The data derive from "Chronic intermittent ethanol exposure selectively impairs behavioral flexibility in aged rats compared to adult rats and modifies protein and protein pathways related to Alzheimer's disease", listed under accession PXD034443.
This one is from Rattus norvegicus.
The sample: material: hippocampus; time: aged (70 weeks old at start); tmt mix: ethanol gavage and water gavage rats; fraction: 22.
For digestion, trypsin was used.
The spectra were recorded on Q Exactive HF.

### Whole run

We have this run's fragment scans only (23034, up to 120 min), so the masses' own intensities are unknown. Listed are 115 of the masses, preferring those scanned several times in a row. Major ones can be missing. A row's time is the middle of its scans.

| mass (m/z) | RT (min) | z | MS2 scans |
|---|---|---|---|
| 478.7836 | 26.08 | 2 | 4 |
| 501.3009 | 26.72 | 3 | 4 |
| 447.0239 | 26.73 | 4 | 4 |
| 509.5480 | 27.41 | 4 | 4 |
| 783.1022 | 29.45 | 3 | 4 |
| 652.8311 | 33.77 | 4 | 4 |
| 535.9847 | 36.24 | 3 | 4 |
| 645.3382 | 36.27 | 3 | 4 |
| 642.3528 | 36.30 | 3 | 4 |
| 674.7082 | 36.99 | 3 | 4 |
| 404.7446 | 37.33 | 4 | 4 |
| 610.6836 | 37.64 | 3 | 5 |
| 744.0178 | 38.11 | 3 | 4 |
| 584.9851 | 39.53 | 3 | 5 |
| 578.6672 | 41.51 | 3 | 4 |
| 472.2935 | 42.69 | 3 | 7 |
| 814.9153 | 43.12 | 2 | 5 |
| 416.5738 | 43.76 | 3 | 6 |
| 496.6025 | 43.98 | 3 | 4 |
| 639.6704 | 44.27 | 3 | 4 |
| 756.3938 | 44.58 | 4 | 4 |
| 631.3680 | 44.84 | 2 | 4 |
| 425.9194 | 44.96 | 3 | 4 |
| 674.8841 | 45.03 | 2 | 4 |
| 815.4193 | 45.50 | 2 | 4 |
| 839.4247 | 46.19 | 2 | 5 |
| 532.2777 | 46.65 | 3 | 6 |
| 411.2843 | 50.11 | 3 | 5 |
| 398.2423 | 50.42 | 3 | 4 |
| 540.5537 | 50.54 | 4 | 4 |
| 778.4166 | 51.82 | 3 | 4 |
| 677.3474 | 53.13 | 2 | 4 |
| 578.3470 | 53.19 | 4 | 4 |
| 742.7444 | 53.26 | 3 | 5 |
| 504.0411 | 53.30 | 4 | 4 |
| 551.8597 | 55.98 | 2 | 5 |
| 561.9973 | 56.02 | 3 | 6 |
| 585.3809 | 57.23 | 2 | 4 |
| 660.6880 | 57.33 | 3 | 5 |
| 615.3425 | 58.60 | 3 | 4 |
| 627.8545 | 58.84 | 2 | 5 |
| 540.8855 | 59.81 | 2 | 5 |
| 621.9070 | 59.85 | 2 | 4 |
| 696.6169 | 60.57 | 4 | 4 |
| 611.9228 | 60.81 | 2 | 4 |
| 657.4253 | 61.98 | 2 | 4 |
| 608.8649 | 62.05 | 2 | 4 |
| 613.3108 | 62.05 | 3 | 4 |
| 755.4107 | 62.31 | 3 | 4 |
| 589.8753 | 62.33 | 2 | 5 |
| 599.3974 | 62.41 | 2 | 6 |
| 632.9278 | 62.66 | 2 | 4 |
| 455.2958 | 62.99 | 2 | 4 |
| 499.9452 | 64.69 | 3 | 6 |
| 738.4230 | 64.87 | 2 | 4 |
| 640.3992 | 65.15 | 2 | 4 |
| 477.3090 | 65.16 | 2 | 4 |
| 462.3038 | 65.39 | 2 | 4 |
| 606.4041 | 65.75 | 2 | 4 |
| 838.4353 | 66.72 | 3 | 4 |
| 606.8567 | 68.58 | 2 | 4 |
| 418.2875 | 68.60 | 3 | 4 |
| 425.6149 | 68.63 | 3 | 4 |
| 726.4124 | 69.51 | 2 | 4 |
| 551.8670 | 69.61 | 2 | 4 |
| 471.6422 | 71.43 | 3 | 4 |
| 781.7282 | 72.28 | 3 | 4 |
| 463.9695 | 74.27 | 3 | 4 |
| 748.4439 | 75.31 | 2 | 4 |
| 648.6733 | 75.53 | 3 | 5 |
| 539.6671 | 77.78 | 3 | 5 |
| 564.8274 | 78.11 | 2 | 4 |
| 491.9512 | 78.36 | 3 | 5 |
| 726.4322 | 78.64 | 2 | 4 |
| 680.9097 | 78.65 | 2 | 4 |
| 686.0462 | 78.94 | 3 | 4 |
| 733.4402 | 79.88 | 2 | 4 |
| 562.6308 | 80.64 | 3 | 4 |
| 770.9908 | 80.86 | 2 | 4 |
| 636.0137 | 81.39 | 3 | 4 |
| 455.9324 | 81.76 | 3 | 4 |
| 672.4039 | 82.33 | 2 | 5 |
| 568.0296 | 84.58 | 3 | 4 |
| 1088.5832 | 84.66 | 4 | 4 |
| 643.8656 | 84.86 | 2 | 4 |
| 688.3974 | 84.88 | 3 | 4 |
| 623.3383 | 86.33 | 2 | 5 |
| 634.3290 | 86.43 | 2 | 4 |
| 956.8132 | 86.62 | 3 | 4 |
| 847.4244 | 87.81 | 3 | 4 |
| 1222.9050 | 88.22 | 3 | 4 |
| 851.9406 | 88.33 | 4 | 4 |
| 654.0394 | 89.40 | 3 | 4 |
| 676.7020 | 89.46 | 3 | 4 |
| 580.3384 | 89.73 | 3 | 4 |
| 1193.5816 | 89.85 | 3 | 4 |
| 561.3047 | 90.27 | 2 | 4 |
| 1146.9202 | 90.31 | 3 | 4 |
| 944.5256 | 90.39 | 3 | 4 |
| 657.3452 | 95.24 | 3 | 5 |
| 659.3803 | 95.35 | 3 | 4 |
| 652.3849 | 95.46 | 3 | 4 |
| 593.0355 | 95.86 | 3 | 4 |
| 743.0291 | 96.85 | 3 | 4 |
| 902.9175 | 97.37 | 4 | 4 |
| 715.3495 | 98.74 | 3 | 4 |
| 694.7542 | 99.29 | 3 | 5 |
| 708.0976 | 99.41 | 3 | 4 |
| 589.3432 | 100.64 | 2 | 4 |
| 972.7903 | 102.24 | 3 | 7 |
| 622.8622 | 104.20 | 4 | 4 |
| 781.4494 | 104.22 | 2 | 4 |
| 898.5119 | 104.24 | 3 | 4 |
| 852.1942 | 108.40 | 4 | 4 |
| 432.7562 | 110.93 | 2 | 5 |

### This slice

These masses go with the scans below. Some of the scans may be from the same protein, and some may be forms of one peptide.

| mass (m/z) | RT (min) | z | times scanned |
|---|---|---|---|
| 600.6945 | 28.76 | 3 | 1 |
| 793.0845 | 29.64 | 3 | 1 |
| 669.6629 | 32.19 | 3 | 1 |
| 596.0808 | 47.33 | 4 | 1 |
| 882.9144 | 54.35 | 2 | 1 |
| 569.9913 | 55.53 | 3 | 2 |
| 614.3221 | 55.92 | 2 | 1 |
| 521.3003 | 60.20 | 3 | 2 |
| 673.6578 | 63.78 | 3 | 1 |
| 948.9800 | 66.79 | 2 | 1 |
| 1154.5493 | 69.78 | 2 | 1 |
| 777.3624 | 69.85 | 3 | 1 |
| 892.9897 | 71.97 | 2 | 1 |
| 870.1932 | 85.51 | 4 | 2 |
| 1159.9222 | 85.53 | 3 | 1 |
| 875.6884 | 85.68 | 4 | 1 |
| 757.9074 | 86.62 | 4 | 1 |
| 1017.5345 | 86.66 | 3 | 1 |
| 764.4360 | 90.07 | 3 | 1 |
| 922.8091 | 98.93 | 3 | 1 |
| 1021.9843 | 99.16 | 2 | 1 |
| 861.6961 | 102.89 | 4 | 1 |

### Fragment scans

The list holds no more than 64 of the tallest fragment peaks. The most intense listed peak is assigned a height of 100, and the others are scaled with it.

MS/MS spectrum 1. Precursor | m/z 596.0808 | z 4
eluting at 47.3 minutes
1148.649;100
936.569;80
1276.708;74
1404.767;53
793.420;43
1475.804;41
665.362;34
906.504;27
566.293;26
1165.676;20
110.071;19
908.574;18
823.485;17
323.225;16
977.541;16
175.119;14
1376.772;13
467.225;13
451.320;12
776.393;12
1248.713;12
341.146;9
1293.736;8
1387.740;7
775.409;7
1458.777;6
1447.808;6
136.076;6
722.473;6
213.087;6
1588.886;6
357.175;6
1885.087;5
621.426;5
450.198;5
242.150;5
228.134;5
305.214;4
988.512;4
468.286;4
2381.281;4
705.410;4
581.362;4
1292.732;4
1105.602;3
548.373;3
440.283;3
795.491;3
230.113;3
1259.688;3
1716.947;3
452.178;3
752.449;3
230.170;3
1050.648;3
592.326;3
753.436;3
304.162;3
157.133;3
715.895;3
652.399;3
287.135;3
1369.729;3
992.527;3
Assignment: [+304.2071]-RPGHALPDQQALQVVYER
How sure: 99%
Alternatives: none
Peaks accounted for: 175.119 y1; 304.162 y2; 467.225 y3; 566.293 y4; 665.362 y5; 793.420 y6; 906.504 y7; 977.541 y8; 1105.602 y9; 752.449 b4; 823.485 b5; 936.569 b6; 1148.649 b8; 1276.708 b9; 1404.767 b10; 1475.804 b11; 1588.886 b12; 1716.947 b13; 287.135 y2-17; 450.198 y3-17; 775.409 y6-18; 776.393 y6-17; 1259.688 b9-17; 1387.740 b10-17; 1458.777 b11-17; 795.491 a5; 908.574 a6; 1248.713 a9; 1376.772 a10; 1447.808 a11; 213.087 internal PD; 228.134 internal QV; 242.150 internal LQ; 341.146 internal PDQ; 440.283 internal LQVV; 110.071 immonium H; 136.076 immonium Y; 305.214 whole tag

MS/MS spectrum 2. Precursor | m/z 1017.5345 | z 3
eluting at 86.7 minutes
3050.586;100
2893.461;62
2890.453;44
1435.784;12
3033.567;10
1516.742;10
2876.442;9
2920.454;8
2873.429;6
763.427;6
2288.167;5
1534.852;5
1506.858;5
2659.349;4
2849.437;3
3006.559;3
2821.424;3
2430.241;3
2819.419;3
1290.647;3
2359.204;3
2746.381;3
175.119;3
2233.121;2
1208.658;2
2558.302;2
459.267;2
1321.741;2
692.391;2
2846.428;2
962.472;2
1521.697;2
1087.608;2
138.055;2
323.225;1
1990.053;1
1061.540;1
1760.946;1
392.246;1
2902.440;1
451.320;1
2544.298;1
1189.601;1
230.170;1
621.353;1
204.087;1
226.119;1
Assignment: no confident match

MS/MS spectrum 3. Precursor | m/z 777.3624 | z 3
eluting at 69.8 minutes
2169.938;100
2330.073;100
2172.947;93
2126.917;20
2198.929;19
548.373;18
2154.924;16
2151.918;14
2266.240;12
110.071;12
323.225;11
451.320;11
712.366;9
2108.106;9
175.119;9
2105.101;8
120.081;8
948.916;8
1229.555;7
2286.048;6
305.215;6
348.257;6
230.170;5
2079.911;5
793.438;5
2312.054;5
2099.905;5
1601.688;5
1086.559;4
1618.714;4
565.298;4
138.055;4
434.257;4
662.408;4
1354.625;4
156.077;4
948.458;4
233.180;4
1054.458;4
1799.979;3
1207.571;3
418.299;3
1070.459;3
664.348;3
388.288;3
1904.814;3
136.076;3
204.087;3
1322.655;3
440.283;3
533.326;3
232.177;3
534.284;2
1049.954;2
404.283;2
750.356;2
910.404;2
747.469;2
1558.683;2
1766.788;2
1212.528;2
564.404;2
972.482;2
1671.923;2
Assignment: [+304.2071]-EMFPYEASTPTGISASC[+57.0215]R with a sodium ion in place of a proton (+21.982 Da); the site is not settled
How sure: 40%
Alternatives: anything else, probability 60%
Peaks accounted for: 175.119 y1; 750.356 y7; 948.458 y9; 1207.571 y12; 1618.714 y15; 948.916 y17^2+; 434.257 b1; 565.298 b2; 712.366 b3; 972.482 b5; 1601.688 y15-17; 2330.073 prec; 120.081 immonium F; 136.076 immonium Y; 305.215 whole tag

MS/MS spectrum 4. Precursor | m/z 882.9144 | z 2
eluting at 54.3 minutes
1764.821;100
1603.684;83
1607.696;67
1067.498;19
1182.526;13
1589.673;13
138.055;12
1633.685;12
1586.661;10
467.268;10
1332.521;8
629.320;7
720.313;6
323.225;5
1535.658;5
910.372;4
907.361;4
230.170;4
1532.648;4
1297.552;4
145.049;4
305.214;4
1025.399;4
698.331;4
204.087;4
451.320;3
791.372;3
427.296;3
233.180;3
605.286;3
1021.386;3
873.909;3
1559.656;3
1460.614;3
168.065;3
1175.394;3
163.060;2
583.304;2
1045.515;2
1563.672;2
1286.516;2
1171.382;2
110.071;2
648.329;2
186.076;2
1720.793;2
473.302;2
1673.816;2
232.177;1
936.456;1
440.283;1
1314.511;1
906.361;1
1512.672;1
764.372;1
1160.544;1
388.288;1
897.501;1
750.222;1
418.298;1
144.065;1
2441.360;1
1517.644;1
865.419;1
Assignment: no confident match

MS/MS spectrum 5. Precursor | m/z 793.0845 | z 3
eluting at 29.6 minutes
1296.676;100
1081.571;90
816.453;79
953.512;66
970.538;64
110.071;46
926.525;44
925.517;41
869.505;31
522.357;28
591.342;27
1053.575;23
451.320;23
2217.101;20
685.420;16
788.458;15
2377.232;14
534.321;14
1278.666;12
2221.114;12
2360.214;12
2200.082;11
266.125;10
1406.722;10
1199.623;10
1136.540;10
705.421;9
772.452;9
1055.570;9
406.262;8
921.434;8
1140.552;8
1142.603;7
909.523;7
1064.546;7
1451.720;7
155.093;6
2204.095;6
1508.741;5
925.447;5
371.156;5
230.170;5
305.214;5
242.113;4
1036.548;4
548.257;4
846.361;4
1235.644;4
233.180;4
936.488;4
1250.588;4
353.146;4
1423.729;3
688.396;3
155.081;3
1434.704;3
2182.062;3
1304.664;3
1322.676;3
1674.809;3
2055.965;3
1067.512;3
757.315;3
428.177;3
Assignment: [+304.2071]-TQGPQHQPGSEGPSYAK[+304.2071]
How sure: 99%
Alternatives: none
Peaks accounted for: 451.320 y1; 522.357 y2; 685.420 y3; 772.452 y4; 869.505 y5; 926.525 y6; 1055.570 y7; 1142.603 y8; 1199.623 y9; 1296.676 y10; 406.262 b1; 534.321 b2; 591.342 b3; 688.396 b4; 816.453 b5; 953.512 b6; 1081.571 b7; 1235.644 b9; 1322.676 b10; 1451.720 b11; 1508.741 b12; 1278.666 y10-18; 1406.722 y11-18; 936.488 b6-17; 1064.546 b7-17; 1304.664 b10-18; 1434.704 b11-17; 1674.809 b14-18; 788.458 a5; 925.517 a6; 1053.575 a7; 1423.729 a11; 2377.232 prec; 155.081 internal GP; 242.113 internal PGS; 266.125 internal QH; 371.156 internal PGSE; 428.177 internal PGSEG; 110.071 immonium H; 305.214 whole tag

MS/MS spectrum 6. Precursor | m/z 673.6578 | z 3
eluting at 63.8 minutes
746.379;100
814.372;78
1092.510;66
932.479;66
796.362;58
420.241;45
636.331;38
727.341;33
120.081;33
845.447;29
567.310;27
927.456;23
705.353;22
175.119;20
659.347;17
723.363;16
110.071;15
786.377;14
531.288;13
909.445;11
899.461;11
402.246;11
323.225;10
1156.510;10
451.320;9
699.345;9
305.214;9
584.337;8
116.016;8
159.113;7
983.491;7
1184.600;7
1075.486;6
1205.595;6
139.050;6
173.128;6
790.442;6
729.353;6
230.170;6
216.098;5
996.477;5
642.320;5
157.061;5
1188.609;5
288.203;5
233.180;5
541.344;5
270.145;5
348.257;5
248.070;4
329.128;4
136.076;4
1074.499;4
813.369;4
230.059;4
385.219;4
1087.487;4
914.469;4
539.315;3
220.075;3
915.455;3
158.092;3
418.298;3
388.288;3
Assignment: [+304.2071]-DFC[+57.0215]SLC[+57.0215]SVSQENLR
How sure: 99%
Alternatives: none
Peaks accounted for: 175.119 y1; 288.203 y2; 402.246 y3; 531.288 y4; 659.347 y5; 746.379 y6; 845.447 y7; 932.479 y8; 1092.510 y9; 1205.595 y10; 420.241 b1; 567.310 b2; 727.341 b3; 814.372 b4; 927.456 b5; 1087.487 b6; 158.092 y1-17; 385.219 y3-17; 642.320 y5-17; 729.353 y6-17; 914.469 y8-18; 915.455 y8-17; 1074.499 y9-18; 1075.486 y9-17; 796.362 b4-18; 909.445 b5-18; 1156.510 b7-18; 539.315 a2; 699.345 a3; 786.377 a4; 899.461 a5; 216.098 internal SQ; 220.075 internal C[+57.0215]S-28; 230.059 internal C[+57.0215]S-18; 248.070 internal C[+57.0215]S; 120.081 immonium F; 305.214 whole tag

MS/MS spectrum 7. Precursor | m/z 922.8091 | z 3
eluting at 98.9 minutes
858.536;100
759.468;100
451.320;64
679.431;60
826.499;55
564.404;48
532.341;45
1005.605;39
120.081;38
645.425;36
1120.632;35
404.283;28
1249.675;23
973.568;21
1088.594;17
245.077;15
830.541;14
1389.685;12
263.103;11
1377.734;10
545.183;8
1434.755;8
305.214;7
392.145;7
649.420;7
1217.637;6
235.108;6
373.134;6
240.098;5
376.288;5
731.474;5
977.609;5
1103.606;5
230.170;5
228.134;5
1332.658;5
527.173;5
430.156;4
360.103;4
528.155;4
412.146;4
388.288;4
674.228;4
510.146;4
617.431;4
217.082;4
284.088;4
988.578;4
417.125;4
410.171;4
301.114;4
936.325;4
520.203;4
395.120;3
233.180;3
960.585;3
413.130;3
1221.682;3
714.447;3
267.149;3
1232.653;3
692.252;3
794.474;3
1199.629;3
Assignment: [+304.2071]-VQLNVFDEQGDEDFFDLK[+304.2071]
How sure: 99%
Alternatives: none
Peaks accounted for: 451.320 y1; 564.404 y2; 679.431 y3; 826.499 y4; 973.568 y5; 1088.594 y6; 1217.637 y7; 1332.658 y8; 1389.685 y9; 404.283 b1; 532.341 b2; 645.425 b3; 759.468 b4; 858.536 b5; 1005.605 b6; 1120.632 b7; 1249.675 b8; 1377.734 b9; 1434.755 b10; 1199.629 y7-18; 988.578 b6-17; 1103.606 b7-17; 1232.653 b8-17; 376.288 a1; 617.431 a3; 731.474 a4; 830.541 a5; 977.609 a6; 1221.682 a8; 217.082 internal DE-28; 228.134 internal LN; 235.108 internal FD-28; 245.077 internal DE; 263.103 internal FD; 301.114 internal QGD; 360.103 internal DED; 373.134 internal DEQ; 392.145 internal FDE; 410.171 internal DFF; 417.125 internal GDED; 430.156 internal DEQG; 520.203 internal FDEQ; 120.081 immonium F; 305.214 whole tag

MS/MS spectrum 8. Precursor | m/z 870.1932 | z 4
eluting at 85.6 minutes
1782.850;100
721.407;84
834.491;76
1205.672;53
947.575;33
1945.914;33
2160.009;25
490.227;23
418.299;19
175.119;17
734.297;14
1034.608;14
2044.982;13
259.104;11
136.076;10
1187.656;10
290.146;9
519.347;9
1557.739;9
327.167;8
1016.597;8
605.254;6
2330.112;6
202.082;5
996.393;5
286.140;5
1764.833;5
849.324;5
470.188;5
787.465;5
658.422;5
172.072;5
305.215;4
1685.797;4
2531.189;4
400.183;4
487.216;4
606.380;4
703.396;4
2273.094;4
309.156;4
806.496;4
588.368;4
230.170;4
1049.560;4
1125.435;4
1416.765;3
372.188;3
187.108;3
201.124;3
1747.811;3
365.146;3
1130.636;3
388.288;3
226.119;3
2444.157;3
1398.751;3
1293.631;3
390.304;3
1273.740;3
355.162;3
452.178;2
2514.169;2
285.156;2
Assignment: [+304.2071]-ITSDLLSNGIDVYPQK[+304.2071]EFDEDAEDR
How sure: 99%
Alternatives: none
Peaks accounted for: 175.119 y1; 290.146 y2; 490.227 y4; 605.254 y5; 734.297 y6; 849.324 y7; 996.393 y8; 1125.435 y9; 1557.739 y10; 1685.797 y11; 1782.850 y12; 1945.914 y13; 2044.982 y14; 2160.009 y15; 2273.094 y16; 2330.112 y17; 2444.157 y18; 2531.189 y19; 418.299 b1; 519.347 b2; 606.380 b3; 721.407 b4; 834.491 b5; 947.575 b6; 1034.608 b7; 1205.672 b9; 1764.833 y12-18; 2514.169 y19-17; 588.368 b3-18; 703.396 b4-18; 1016.597 b7-18; 1130.636 b8-18; 1187.656 b9-18; 1416.765 b11-17; 390.304 a1; 806.496 a5; 172.072 internal NG; 201.124 internal LS; 202.082 internal SN; 226.119 internal PQ; 259.104 internal SNG; 285.156 internal NGI; 286.140 internal GID; 372.188 internal LSNG; 400.183 internal NGID; 658.422 internal PQK[+304.2071]; 787.465 internal PQK[+304.2071]E; 1049.560 internal PQK[+304.2071]EFD; 136.076 immonium Y; 305.215 whole tag

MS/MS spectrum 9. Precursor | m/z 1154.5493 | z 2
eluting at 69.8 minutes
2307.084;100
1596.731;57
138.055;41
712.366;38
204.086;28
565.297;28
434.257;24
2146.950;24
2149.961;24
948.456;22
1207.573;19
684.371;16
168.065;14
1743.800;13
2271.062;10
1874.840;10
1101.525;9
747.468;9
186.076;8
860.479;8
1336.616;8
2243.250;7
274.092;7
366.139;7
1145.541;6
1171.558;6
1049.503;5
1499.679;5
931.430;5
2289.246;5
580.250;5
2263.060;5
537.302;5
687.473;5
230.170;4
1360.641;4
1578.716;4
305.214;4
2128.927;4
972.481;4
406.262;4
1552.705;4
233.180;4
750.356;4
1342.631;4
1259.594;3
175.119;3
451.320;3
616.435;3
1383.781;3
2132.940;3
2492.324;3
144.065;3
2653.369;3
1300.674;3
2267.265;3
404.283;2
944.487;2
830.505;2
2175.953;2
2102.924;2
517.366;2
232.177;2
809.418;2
Assignment: [+304.2071]-EMFPYEASTPTGISASC[+57.0215]R
How sure: 99%
Alternatives: none
Peaks accounted for: 175.119 y1; 580.250 y5; 750.356 y7; 948.456 y9; 1049.503 y10; 1207.573 y12; 1336.616 y13; 1499.679 y14; 1596.731 y15; 1743.800 y16; 1874.840 y17; 434.257 b1; 565.297 b2; 712.366 b3; 809.418 b4; 972.481 b5; 1101.525 b6; 1259.594 b8; 1360.641 b9; 931.430 y9-17; 1578.716 y15-18; 1342.631 b9-18; 406.262 a1; 537.302 a2; 684.371 a3; 944.487 a5; 1145.541 prec-18^2+; 305.214 whole tag

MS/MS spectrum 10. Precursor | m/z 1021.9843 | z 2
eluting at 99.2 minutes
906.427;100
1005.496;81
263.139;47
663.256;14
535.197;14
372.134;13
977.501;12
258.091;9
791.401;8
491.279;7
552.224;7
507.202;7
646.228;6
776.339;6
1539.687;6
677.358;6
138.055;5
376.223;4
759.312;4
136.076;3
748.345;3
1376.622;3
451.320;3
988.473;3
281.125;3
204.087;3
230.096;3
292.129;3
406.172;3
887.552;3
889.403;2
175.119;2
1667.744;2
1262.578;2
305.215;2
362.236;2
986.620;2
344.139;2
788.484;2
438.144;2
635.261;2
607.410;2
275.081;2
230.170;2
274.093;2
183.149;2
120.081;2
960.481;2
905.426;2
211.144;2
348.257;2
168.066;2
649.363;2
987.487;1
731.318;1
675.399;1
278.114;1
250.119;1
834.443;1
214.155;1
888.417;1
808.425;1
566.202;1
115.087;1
Assignment: [+304.2071]-GEWNDVPC[+57.0215]NYQLPF
How sure: 99%
Alternatives: none
Peaks accounted for: 263.139 y2; 376.223 y3; 362.236 b1; 491.279 b2; 677.358 b3; 791.401 b4; 906.427 b5; 1005.496 b6; 1262.578 b8; 1376.622 b9; 1539.687 b10; 1667.744 b11; 888.417 b5-18; 889.403 b5-17; 987.487 b6-18; 988.473 b6-17; 649.363 a3; 977.501 a6; 183.149 internal LP-28; 211.144 internal LP; 230.096 internal PC[+57.0215]-28; 250.119 internal NY-28; 258.091 internal PC[+57.0215]; 275.081 internal C[+57.0215]N; 278.114 internal NY; 292.129 internal YQ; 372.134 internal PC[+57.0215]N; 406.172 internal NYQ; 438.144 internal C[+57.0215]NY; 535.197 internal PC[+57.0215]NY; 566.202 internal C[+57.0215]NYQ; 663.256 internal PC[+57.0215]NYQ; 776.339 internal PC[+57.0215]NYQL; 120.081 immonium F; 136.076 immonium Y; 305.215 whole tag

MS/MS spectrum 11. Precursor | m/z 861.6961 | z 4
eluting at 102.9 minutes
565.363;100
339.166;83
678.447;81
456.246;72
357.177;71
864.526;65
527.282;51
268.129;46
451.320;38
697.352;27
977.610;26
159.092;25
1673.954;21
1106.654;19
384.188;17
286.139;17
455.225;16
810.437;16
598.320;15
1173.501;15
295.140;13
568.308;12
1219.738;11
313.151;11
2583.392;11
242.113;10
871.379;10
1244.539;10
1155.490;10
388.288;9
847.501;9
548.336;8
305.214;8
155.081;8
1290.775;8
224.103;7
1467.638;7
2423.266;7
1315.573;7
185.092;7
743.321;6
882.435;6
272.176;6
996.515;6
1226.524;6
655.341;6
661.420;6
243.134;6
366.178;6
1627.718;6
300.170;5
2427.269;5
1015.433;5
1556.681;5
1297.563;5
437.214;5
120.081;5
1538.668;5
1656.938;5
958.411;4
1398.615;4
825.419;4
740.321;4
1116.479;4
Assignment: [+42.0106]-AATAVAAGTGSPAGTESAEGAPGSAAALELWLNK[+304.2071]
How sure: 90%
Alternatives: none
Peaks accounted for: 451.320 y1; 565.363 y2; 678.447 y3; 864.526 y4; 977.610 y5; 1106.654 y6; 1219.738 y7; 1290.775 y8; 1673.954 y13; 185.092 b2; 286.139 b3; 357.177 b4; 456.246 b5; 527.282 b6; 598.320 b7; 655.341 b8; 548.336 y2-17; 661.420 y3-17; 847.501 y4-17; 1656.938 y13-17; 268.129 b3-18; 339.166 b4-18; 882.435 b11-18; 155.081 internal PG; 224.103 internal GSP-18; 242.113 internal GSP; 243.134 internal LE; 272.176 internal LW-28; 300.170 internal LW; 313.151 internal GSPA; 384.188 internal PGSAA; 455.225 internal PGSAAA; 159.092 immonium W; 305.214 whole tag

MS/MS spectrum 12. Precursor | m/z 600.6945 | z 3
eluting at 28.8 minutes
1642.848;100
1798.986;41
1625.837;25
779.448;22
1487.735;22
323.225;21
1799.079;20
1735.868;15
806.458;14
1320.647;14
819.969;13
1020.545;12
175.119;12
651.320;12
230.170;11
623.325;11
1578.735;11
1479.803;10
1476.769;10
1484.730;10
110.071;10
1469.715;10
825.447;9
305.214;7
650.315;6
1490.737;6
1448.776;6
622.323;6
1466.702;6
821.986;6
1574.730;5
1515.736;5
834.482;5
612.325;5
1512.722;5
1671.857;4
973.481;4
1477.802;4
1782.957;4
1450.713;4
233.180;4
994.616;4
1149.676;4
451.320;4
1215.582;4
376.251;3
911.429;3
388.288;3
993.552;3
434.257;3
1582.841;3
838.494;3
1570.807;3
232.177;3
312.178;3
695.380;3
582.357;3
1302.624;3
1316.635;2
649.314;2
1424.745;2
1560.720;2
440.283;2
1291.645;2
Assignment: [+304.2071]-EQK[+304.2071]PEEK[+304.2071]
How sure: 85%
Alternatives: anything else, probability 15%
Peaks accounted for: 451.320 y1; 806.458 y4; 434.257 b1; 994.616 b3; 305.214 whole tag

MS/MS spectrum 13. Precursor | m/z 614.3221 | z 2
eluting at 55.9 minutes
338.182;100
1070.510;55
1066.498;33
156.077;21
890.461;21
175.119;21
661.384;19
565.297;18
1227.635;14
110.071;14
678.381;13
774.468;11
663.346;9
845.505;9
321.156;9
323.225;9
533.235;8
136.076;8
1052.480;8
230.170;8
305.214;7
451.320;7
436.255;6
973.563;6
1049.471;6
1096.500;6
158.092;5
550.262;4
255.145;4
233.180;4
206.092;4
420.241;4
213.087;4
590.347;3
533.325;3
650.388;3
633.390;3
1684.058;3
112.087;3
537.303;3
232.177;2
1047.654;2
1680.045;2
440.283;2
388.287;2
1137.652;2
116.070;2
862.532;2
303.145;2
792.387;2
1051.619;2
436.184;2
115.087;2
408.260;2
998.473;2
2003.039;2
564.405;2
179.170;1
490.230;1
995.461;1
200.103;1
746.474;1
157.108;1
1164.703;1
Assignment: [+304.2071]-MELPDYR
How sure: 99%
Alternatives: none
Peaks accounted for: 175.119 y1; 338.182 y2; 550.262 y4; 663.346 y5; 792.387 y6; 436.255 b1; 565.297 b2; 678.381 b3; 890.461 b5; 157.108 y1-18; 158.092 y1-17; 321.156 y2-17; 436.184 y3-17; 533.235 y4-17; 408.260 a1; 537.303 a2; 650.388 a3; 1227.635 prec; 213.087 internal PD; 112.087 immonium R-17; 136.076 immonium Y; 305.214 whole tag

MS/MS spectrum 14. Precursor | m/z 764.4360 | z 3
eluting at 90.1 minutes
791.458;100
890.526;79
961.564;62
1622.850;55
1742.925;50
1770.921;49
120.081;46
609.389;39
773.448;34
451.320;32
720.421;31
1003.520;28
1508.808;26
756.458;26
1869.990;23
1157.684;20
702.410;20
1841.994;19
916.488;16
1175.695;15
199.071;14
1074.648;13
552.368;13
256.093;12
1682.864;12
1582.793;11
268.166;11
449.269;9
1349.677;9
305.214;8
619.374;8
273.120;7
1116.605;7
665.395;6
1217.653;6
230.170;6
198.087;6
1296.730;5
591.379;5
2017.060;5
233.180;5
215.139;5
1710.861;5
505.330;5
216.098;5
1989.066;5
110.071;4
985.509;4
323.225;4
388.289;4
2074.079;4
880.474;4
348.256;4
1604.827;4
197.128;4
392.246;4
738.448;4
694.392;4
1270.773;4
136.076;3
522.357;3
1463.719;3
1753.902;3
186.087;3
Assignment: [+304.2071]-TVNTAVALTLSC[+57.0215]FGTK[+304.2071]
How sure: 99%
Alternatives: none
Peaks accounted for: 451.320 y1; 552.368 y2; 609.389 y3; 756.458 y4; 916.488 y5; 1003.520 y6; 1116.605 y7; 1217.653 y8; 505.330 b2; 619.374 b3; 720.421 b4; 791.458 b5; 890.526 b6; 961.564 b7; 1074.648 b8; 1175.695 b9; 738.448 y4-18; 985.509 y6-18; 702.410 b4-18; 773.448 b5-18; 1157.684 b9-18; 1270.773 b10-18; 591.379 a3; 197.128 internal LT-18; 198.087 internal NT-18; 215.139 internal LT; 216.098 internal NT; 120.081 immonium F; 305.214 whole tag

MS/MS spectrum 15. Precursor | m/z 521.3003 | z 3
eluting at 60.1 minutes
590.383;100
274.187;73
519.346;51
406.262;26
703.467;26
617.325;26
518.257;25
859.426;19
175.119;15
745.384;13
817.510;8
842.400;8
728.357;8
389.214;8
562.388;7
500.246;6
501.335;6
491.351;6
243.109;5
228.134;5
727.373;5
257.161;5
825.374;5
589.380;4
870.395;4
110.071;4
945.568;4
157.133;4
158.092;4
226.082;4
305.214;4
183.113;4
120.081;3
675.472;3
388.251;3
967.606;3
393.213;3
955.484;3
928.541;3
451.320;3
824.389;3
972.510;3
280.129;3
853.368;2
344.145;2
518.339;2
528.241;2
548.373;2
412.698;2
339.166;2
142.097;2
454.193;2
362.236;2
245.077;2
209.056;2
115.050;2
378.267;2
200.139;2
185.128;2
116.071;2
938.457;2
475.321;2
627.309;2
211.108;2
Assignment: [+304.2071]-TIALNQVEDVR
How sure: 99%
Alternatives: none
Peaks accounted for: 175.119 y1; 274.187 y2; 389.214 y3; 518.257 y4; 617.325 y5; 745.384 y6; 859.426 y7; 972.510 y8; 406.262 b1; 519.346 b2; 590.383 b3; 703.467 b4; 817.510 b5; 945.568 b6; 158.092 y1-17; 257.161 y2-17; 500.246 y4-18; 727.373 y6-18; 728.357 y6-17; 842.400 y7-17; 955.484 y8-17; 501.335 b2-18; 928.541 b6-17; 378.267 a1; 491.351 a2; 562.388 a3; 675.472 a4; 157.133 internal IA-28; 185.128 internal IA; 200.139 internal LN-28; 228.134 internal LN; 243.109 internal NQ; 245.077 internal ED; 344.145 internal VED; 305.214 whole tag

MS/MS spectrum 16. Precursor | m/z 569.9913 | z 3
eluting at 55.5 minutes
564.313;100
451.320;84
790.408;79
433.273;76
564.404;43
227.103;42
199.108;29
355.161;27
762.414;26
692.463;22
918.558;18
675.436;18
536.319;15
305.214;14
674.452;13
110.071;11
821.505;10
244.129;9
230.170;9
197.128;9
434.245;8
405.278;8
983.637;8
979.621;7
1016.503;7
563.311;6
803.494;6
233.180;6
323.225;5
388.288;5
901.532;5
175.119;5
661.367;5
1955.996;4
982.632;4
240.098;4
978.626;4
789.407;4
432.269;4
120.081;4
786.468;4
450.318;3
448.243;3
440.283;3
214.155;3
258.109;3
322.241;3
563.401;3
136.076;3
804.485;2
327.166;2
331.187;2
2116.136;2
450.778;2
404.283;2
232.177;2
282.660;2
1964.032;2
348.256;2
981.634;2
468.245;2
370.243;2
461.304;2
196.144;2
Assignment: [+304.2071]-QMPEPEQLK[+304.2071]
How sure: 99%
Alternatives: none
Peaks accounted for: 451.320 y1; 564.404 y2; 692.463 y3; 821.505 y4; 918.558 y5; 433.273 b1; 564.313 b2; 661.367 b3; 790.408 b4; 1016.503 b6; 674.452 y3-18; 675.436 y3-17; 803.494 y4-18; 804.485 y4-17; 901.532 y5-17; 450.778 y5-18^2+; 405.278 a1; 536.319 a2; 762.414 a4; 199.108 internal PE-28; 227.103 internal PE; 240.098 internal EQ-18; 258.109 internal EQ; 355.161 internal PEQ; 468.245 internal PEQL; 305.214 whole tag

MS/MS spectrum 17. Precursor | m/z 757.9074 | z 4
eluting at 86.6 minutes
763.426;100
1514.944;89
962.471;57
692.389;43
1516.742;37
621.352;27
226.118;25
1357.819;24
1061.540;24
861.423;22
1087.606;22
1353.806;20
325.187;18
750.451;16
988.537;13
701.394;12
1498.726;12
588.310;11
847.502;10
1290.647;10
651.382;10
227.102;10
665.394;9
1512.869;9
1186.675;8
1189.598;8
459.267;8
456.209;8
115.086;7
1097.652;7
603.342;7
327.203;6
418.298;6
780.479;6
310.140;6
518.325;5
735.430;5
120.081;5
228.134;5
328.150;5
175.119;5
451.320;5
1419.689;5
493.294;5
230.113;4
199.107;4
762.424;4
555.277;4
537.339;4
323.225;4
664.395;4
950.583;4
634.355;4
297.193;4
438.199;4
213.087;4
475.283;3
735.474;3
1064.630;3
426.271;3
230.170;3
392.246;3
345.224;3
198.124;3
Assignment: [+304.2071]-STQAAPQVVLNVPETQVTC[+57.0215]LENGLR
How sure: 99%
Alternatives: none
Peaks accounted for: 175.119 y1; 345.224 y3; 459.267 y4; 588.310 y5; 701.394 y6; 861.423 y7; 962.471 y8; 1061.540 y9; 1189.598 y10; 1290.647 y11; 1419.689 y12; 1516.742 y13; 392.246 b1; 493.294 b2; 621.352 b3; 692.389 b4; 763.426 b5; 988.537 b7; 1087.606 b8; 1186.675 b9; 1512.869 b12; 1498.726 y13-18; 475.283 b2-18; 603.342 b3-18; 664.395 a4; 735.430 a5; 198.124 internal PQ-28; 199.107 internal PE-28; 226.118 internal PQ; 227.102 internal PE; 228.134 internal QV; 230.113 internal TQ; 310.140 internal PET-18; 325.187 internal PQV; 327.203 internal QVV; 328.150 internal PET; 426.271 internal VVLN; 456.209 internal PETQ; 537.339 internal PQVVL; 555.277 internal PETQV; 651.382 internal PQVVLN

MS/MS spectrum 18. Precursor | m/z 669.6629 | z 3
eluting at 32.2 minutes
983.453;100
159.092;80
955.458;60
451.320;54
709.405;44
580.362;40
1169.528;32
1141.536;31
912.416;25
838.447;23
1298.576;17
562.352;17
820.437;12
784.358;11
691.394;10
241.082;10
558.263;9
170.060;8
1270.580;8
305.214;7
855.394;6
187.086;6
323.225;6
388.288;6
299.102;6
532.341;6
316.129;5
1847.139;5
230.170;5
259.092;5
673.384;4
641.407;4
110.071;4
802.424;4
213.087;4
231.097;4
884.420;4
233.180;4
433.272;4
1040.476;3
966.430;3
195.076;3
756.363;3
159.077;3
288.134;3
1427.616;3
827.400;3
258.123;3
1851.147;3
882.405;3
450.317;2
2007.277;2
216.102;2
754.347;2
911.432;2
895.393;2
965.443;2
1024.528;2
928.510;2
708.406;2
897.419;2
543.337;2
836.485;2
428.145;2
Assignment: no peptide assigned

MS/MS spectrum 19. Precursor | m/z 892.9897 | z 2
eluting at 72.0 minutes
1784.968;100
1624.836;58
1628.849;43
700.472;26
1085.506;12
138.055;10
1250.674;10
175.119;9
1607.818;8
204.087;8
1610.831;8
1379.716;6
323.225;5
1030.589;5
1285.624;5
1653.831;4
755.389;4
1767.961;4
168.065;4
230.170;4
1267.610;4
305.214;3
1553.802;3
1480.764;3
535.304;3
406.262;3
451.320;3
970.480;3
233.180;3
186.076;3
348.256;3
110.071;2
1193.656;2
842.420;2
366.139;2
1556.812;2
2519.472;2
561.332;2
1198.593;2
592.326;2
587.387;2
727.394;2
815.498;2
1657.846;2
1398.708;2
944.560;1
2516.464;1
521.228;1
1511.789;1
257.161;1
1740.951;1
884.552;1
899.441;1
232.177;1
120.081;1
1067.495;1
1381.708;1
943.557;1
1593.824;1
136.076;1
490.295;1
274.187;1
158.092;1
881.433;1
Assignment: [+304.2071]-TEGYSGADISIIVR
How sure: 99%
Alternatives: none
Peaks accounted for: 175.119 y1; 274.187 y2; 587.387 y5; 700.472 y6; 815.498 y7; 943.557 y9; 1030.589 y10; 1193.656 y11; 1250.674 y12; 1379.716 y13; 406.262 b1; 535.304 b2; 592.326 b3; 755.389 b4; 842.420 b5; 899.441 b6; 970.480 b7; 1085.506 b8; 1198.593 b9; 1285.624 b10; 1398.708 b11; 1511.789 b12; 158.092 y1-17; 257.161 y2-17; 881.433 b6-18; 1067.495 b8-18; 1267.610 b10-18; 727.394 a4; 1784.968 prec; 136.076 immonium Y; 305.214 whole tag

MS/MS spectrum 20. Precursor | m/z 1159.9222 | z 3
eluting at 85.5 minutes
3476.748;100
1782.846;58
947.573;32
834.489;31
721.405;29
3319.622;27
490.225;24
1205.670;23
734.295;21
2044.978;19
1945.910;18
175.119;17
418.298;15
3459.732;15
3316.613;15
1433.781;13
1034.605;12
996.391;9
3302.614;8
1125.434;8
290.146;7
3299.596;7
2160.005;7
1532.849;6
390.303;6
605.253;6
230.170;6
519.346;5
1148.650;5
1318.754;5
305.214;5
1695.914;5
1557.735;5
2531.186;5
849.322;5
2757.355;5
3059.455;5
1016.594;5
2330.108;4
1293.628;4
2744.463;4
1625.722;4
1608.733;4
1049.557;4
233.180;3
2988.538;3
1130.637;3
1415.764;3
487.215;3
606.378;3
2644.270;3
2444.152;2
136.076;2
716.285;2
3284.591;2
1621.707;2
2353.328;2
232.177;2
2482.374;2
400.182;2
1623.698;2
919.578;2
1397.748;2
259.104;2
Same neutral mass as scan 8, in a different charge state and at about the same time. The peaks in common include that scan's y10, y12, y13, y14, y15, y17, y18 and y19.
Assignment: [+304.2071]-ITSDLLSNGIDVYPQK[+304.2071]EFDEDAEDR
How sure: 99%
Alternatives: none
Peaks accounted for: 175.119 y1; 290.146 y2; 490.225 y4; 605.253 y5; 734.295 y6; 849.322 y7; 996.391 y8; 1125.434 y9; 1557.735 y10; 1782.846 y12; 1945.910 y13; 2044.978 y14; 2160.005 y15; 2330.108 y17; 2444.152 y18; 2531.186 y19; 2644.270 y20; 2757.355 y21; 418.298 b1; 519.346 b2; 606.378 b3; 721.405 b4; 834.489 b5; 947.573 b6; 1034.605 b7; 1148.650 b8; 1205.670 b9; 1318.754 b10; 1433.781 b11; 1532.849 b12; 1695.914 b13; 2353.328 b16; 2482.374 b17; 2744.463 b19; 2988.538 b21; 716.285 y6-18; 1016.594 b7-18; 1130.637 b8-18; 1415.764 b11-18; 390.303 a1; 919.578 a6; 259.104 internal SNG; 400.182 internal NGID; 1049.557 internal PQK[+304.2071]EFD; 136.076 immonium Y; 305.214 whole tag

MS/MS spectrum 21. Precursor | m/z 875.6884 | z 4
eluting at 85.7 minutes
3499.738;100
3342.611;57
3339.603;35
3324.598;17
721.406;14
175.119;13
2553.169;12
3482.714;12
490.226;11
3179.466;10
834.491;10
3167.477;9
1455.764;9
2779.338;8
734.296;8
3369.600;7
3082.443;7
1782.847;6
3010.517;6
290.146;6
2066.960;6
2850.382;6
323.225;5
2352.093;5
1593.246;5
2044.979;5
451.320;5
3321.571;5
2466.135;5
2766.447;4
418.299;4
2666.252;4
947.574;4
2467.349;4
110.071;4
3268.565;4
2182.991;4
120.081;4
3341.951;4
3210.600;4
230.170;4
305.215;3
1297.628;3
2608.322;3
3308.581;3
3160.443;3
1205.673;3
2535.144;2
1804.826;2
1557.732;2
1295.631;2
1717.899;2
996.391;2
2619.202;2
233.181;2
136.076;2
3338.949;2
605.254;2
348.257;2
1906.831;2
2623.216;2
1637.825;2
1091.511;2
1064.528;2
Relative to scan 20, this peptide measures about 21.98 Da heavier. Shared peaks include scan 20's y2, y4, y5, y6, y8, y10, y12 and y14. Shifted by that mass: scan 20's b11 to 1455.764, b13 to 1717.899, b19 to 2766.447, b21 to 3010.517, y17 to 2352.093.
Assignment: [+304.2071]-ITSDLLSNGIDVYPQK[+304.2071]EFDEDAEDR and a sodium ion in place of a proton (+21.982 Da), position not fixed by the fragments
How sure: 90%
Alternatives: none
Peaks accounted for: 175.119 y1; 290.146 y2; 490.226 y4; 605.254 y5; 734.296 y6; 996.391 y8; 1557.732 y10; 1782.847 y12; 2044.979 y14; 2352.093 y17; 2466.135 y18; 2553.169 y19; 2666.252 y20; 2779.338 y21; 3082.443 y24; 418.299 b1; 721.406 b4; 834.491 b5; 947.574 b6; 1205.673 b9; 1455.764 b11; 1717.899 b13; 2766.447 b19; 3010.517 b21; 3210.600 b23; 2535.144 y19-18; 3308.581 b24-17; 3499.738 prec; 120.081 immonium F; 136.076 immonium Y; 305.215 whole tag

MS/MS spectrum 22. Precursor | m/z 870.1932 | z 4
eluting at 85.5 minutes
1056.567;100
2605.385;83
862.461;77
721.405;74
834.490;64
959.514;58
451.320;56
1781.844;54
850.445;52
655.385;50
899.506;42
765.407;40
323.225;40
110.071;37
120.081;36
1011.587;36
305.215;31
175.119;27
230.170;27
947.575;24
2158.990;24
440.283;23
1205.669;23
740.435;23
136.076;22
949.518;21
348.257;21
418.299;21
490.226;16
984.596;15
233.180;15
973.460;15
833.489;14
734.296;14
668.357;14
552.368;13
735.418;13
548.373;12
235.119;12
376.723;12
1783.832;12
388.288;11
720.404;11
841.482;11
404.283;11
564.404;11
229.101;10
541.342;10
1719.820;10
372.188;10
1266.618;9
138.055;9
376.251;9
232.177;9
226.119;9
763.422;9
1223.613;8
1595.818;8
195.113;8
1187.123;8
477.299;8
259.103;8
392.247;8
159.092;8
The same precursor as scan 8 and at about the same time. The peaks in common include that scan's b1, b4, b5, b6, b9, y1, y4 and y6.
Assignment: [+304.2071]-ITSDLLSNGIDVYPQK[+304.2071]EFDEDAEDR
How sure: 90%
Alternatives: none
Peaks accounted for: 175.119 y1; 490.226 y4; 734.296 y6; 973.460 y13^2+; 418.299 b1; 721.405 b4; 834.490 b5; 947.575 b6; 1205.669 b9; 259.103 internal SNG; 372.188 internal LSNG; 120.081 immonium F; 136.076 immonium Y; 305.215 whole tag

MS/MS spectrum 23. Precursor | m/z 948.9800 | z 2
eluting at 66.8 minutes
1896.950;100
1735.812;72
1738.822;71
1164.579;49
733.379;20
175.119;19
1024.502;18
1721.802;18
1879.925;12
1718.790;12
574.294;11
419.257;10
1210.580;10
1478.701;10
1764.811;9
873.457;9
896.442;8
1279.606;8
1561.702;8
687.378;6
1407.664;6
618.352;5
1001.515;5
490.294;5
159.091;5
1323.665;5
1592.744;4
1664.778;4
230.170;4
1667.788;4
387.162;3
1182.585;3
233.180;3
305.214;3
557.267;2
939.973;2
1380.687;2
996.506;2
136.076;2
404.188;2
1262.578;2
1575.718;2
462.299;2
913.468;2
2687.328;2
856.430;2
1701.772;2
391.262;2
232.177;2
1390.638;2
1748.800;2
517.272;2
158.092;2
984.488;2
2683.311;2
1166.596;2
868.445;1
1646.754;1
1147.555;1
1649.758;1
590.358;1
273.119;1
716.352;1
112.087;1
Assignment: [+304.2071]-NAQDYQWIGLNDR
How sure: 99%
Alternatives: none
Peaks accounted for: 175.119 y1; 404.188 y3; 517.272 y4; 574.294 y5; 687.378 y6; 873.457 y7; 1001.515 y8; 1164.579 y9; 1279.606 y10; 1407.664 y11; 1478.701 y12; 419.257 b1; 490.294 b2; 618.352 b3; 733.379 b4; 896.442 b5; 1024.502 b6; 1210.580 b7; 1323.665 b8; 1380.687 b9; 158.092 y1-17; 273.119 y2-17; 387.162 y3-17; 557.267 y5-17; 856.430 y7-17; 984.488 y8-17; 1147.555 y9-17; 1262.578 y10-17; 1390.638 y11-17; 716.352 b4-17; 391.262 a1; 462.299 a2; 590.358 a3; 868.445 a5; 996.506 a6; 1182.585 a7; 939.973 prec-18^2+; 1896.950 prec; 112.087 immonium R-17; 136.076 immonium Y; 159.091 immonium W; 305.214 whole tag

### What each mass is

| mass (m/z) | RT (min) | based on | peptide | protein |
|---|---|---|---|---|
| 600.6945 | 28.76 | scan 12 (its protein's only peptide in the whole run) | [+304.2071]-EQK[+304.2071]PEEK[+304.2071] | Arhgef26 (rests on one peptide) |
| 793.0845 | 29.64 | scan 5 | [+304.2071]-TQGPQHQPGSEGPSYAK[+304.2071] | Timm50 |
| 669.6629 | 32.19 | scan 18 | unknown | - |
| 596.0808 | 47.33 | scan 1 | [+304.2071]-RPGHALPDQQALQVVYER | Gga2 |
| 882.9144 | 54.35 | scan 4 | unknown | - |
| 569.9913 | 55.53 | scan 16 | [+304.2071]-QMPEPEQLK[+304.2071] | Diaph1 |
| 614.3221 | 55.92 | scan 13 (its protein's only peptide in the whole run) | [+304.2071]-MELPDYR | Ndufb3 (rests on one peptide) |
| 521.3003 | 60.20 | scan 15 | [+304.2071]-TIALNQVEDVR | Timm50 |
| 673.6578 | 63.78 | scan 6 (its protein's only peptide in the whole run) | [+304.2071]-DFC[+57.0215]SLC[+57.0215]SVSQENLR | Rnf34 (rests on one peptide) |
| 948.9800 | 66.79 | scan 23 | [+304.2071]-NAQDYQWIGLNDR | Acan |
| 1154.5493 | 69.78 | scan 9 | [+304.2071]-EMFPYEASTPTGISASC[+57.0215]R | Tmpo |
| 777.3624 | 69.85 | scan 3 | [+304.2071]-EMFPYEASTPTGISASC[+57.0215]R + a sodium ion in place of a proton (+21.982 Da) (site open) (only a guess) | Tmpo, if the peptide is right |
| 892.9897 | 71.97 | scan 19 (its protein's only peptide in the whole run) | [+304.2071]-TEGYSGADISIIVR | Vps4a (rests on one peptide) |
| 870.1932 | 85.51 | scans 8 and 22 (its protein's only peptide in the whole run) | [+304.2071]-ITSDLLSNGIDVYPQK[+304.2071]EFDEDAEDR | Sept9 (rests on one peptide) |
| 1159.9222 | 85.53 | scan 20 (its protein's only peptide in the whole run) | [+304.2071]-ITSDLLSNGIDVYPQK[+304.2071]EFDEDAEDR | Sept9 (rests on one peptide) |
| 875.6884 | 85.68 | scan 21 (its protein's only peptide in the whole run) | [+304.2071]-ITSDLLSNGIDVYPQK[+304.2071]EFDEDAEDR + a sodium ion in place of a proton (+21.982 Da) (site open) | Sept9 (rests on one peptide) |
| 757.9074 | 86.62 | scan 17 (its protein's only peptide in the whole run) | [+304.2071]-STQAAPQVVLNVPETQVTC[+57.0215]LENGLR | Pmpcb (rests on one peptide) |
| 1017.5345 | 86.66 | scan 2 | unknown | - |
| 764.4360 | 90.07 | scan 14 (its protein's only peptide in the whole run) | [+304.2071]-TVNTAVALTLSC[+57.0215]FGTK[+304.2071] | Arg1 (rests on one peptide) |
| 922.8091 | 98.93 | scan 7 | [+304.2071]-VQLNVFDEQGDEDFFDLK[+304.2071] | Diaph1 |
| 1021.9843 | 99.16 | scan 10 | [+304.2071]-GEWNDVPC[+57.0215]NYQLPF | Acan |
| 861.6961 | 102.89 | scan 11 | [+42.0106]-AATAVAAGTGSPAGTESAEGAPGSAAALELWLNK[+304.2071] | Gga2 |

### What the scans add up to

- Scans 1 and 11: 2 peptides of Golgi associated, gamma adaptin ear containing, ARF binding protein 2, isoform CRA_a (Gga2, A6I8V4). These scans cover residues 2-35 and 256-273 of its 604 residues.
- Scans 5 and 15: 2 peptides of Mitochondrial import inner membrane translocase subunit TIM50 (Timm50, D3ZJX5). These scans cover residues 48-64 and 286-296 of its 354 residues.
- Scans 7 and 16: 2 peptides of Protein diaphanous homolog 1 (Diaph1, F1M775). These scans cover residues 360-377 and 890-898 of its 1265 residues.
- Scans 10 and 23: 2 peptides of Aggrecan core protein (Acan, P07897). These scans cover residues 1964-1976 and 2019-2032 of its 2124 residues.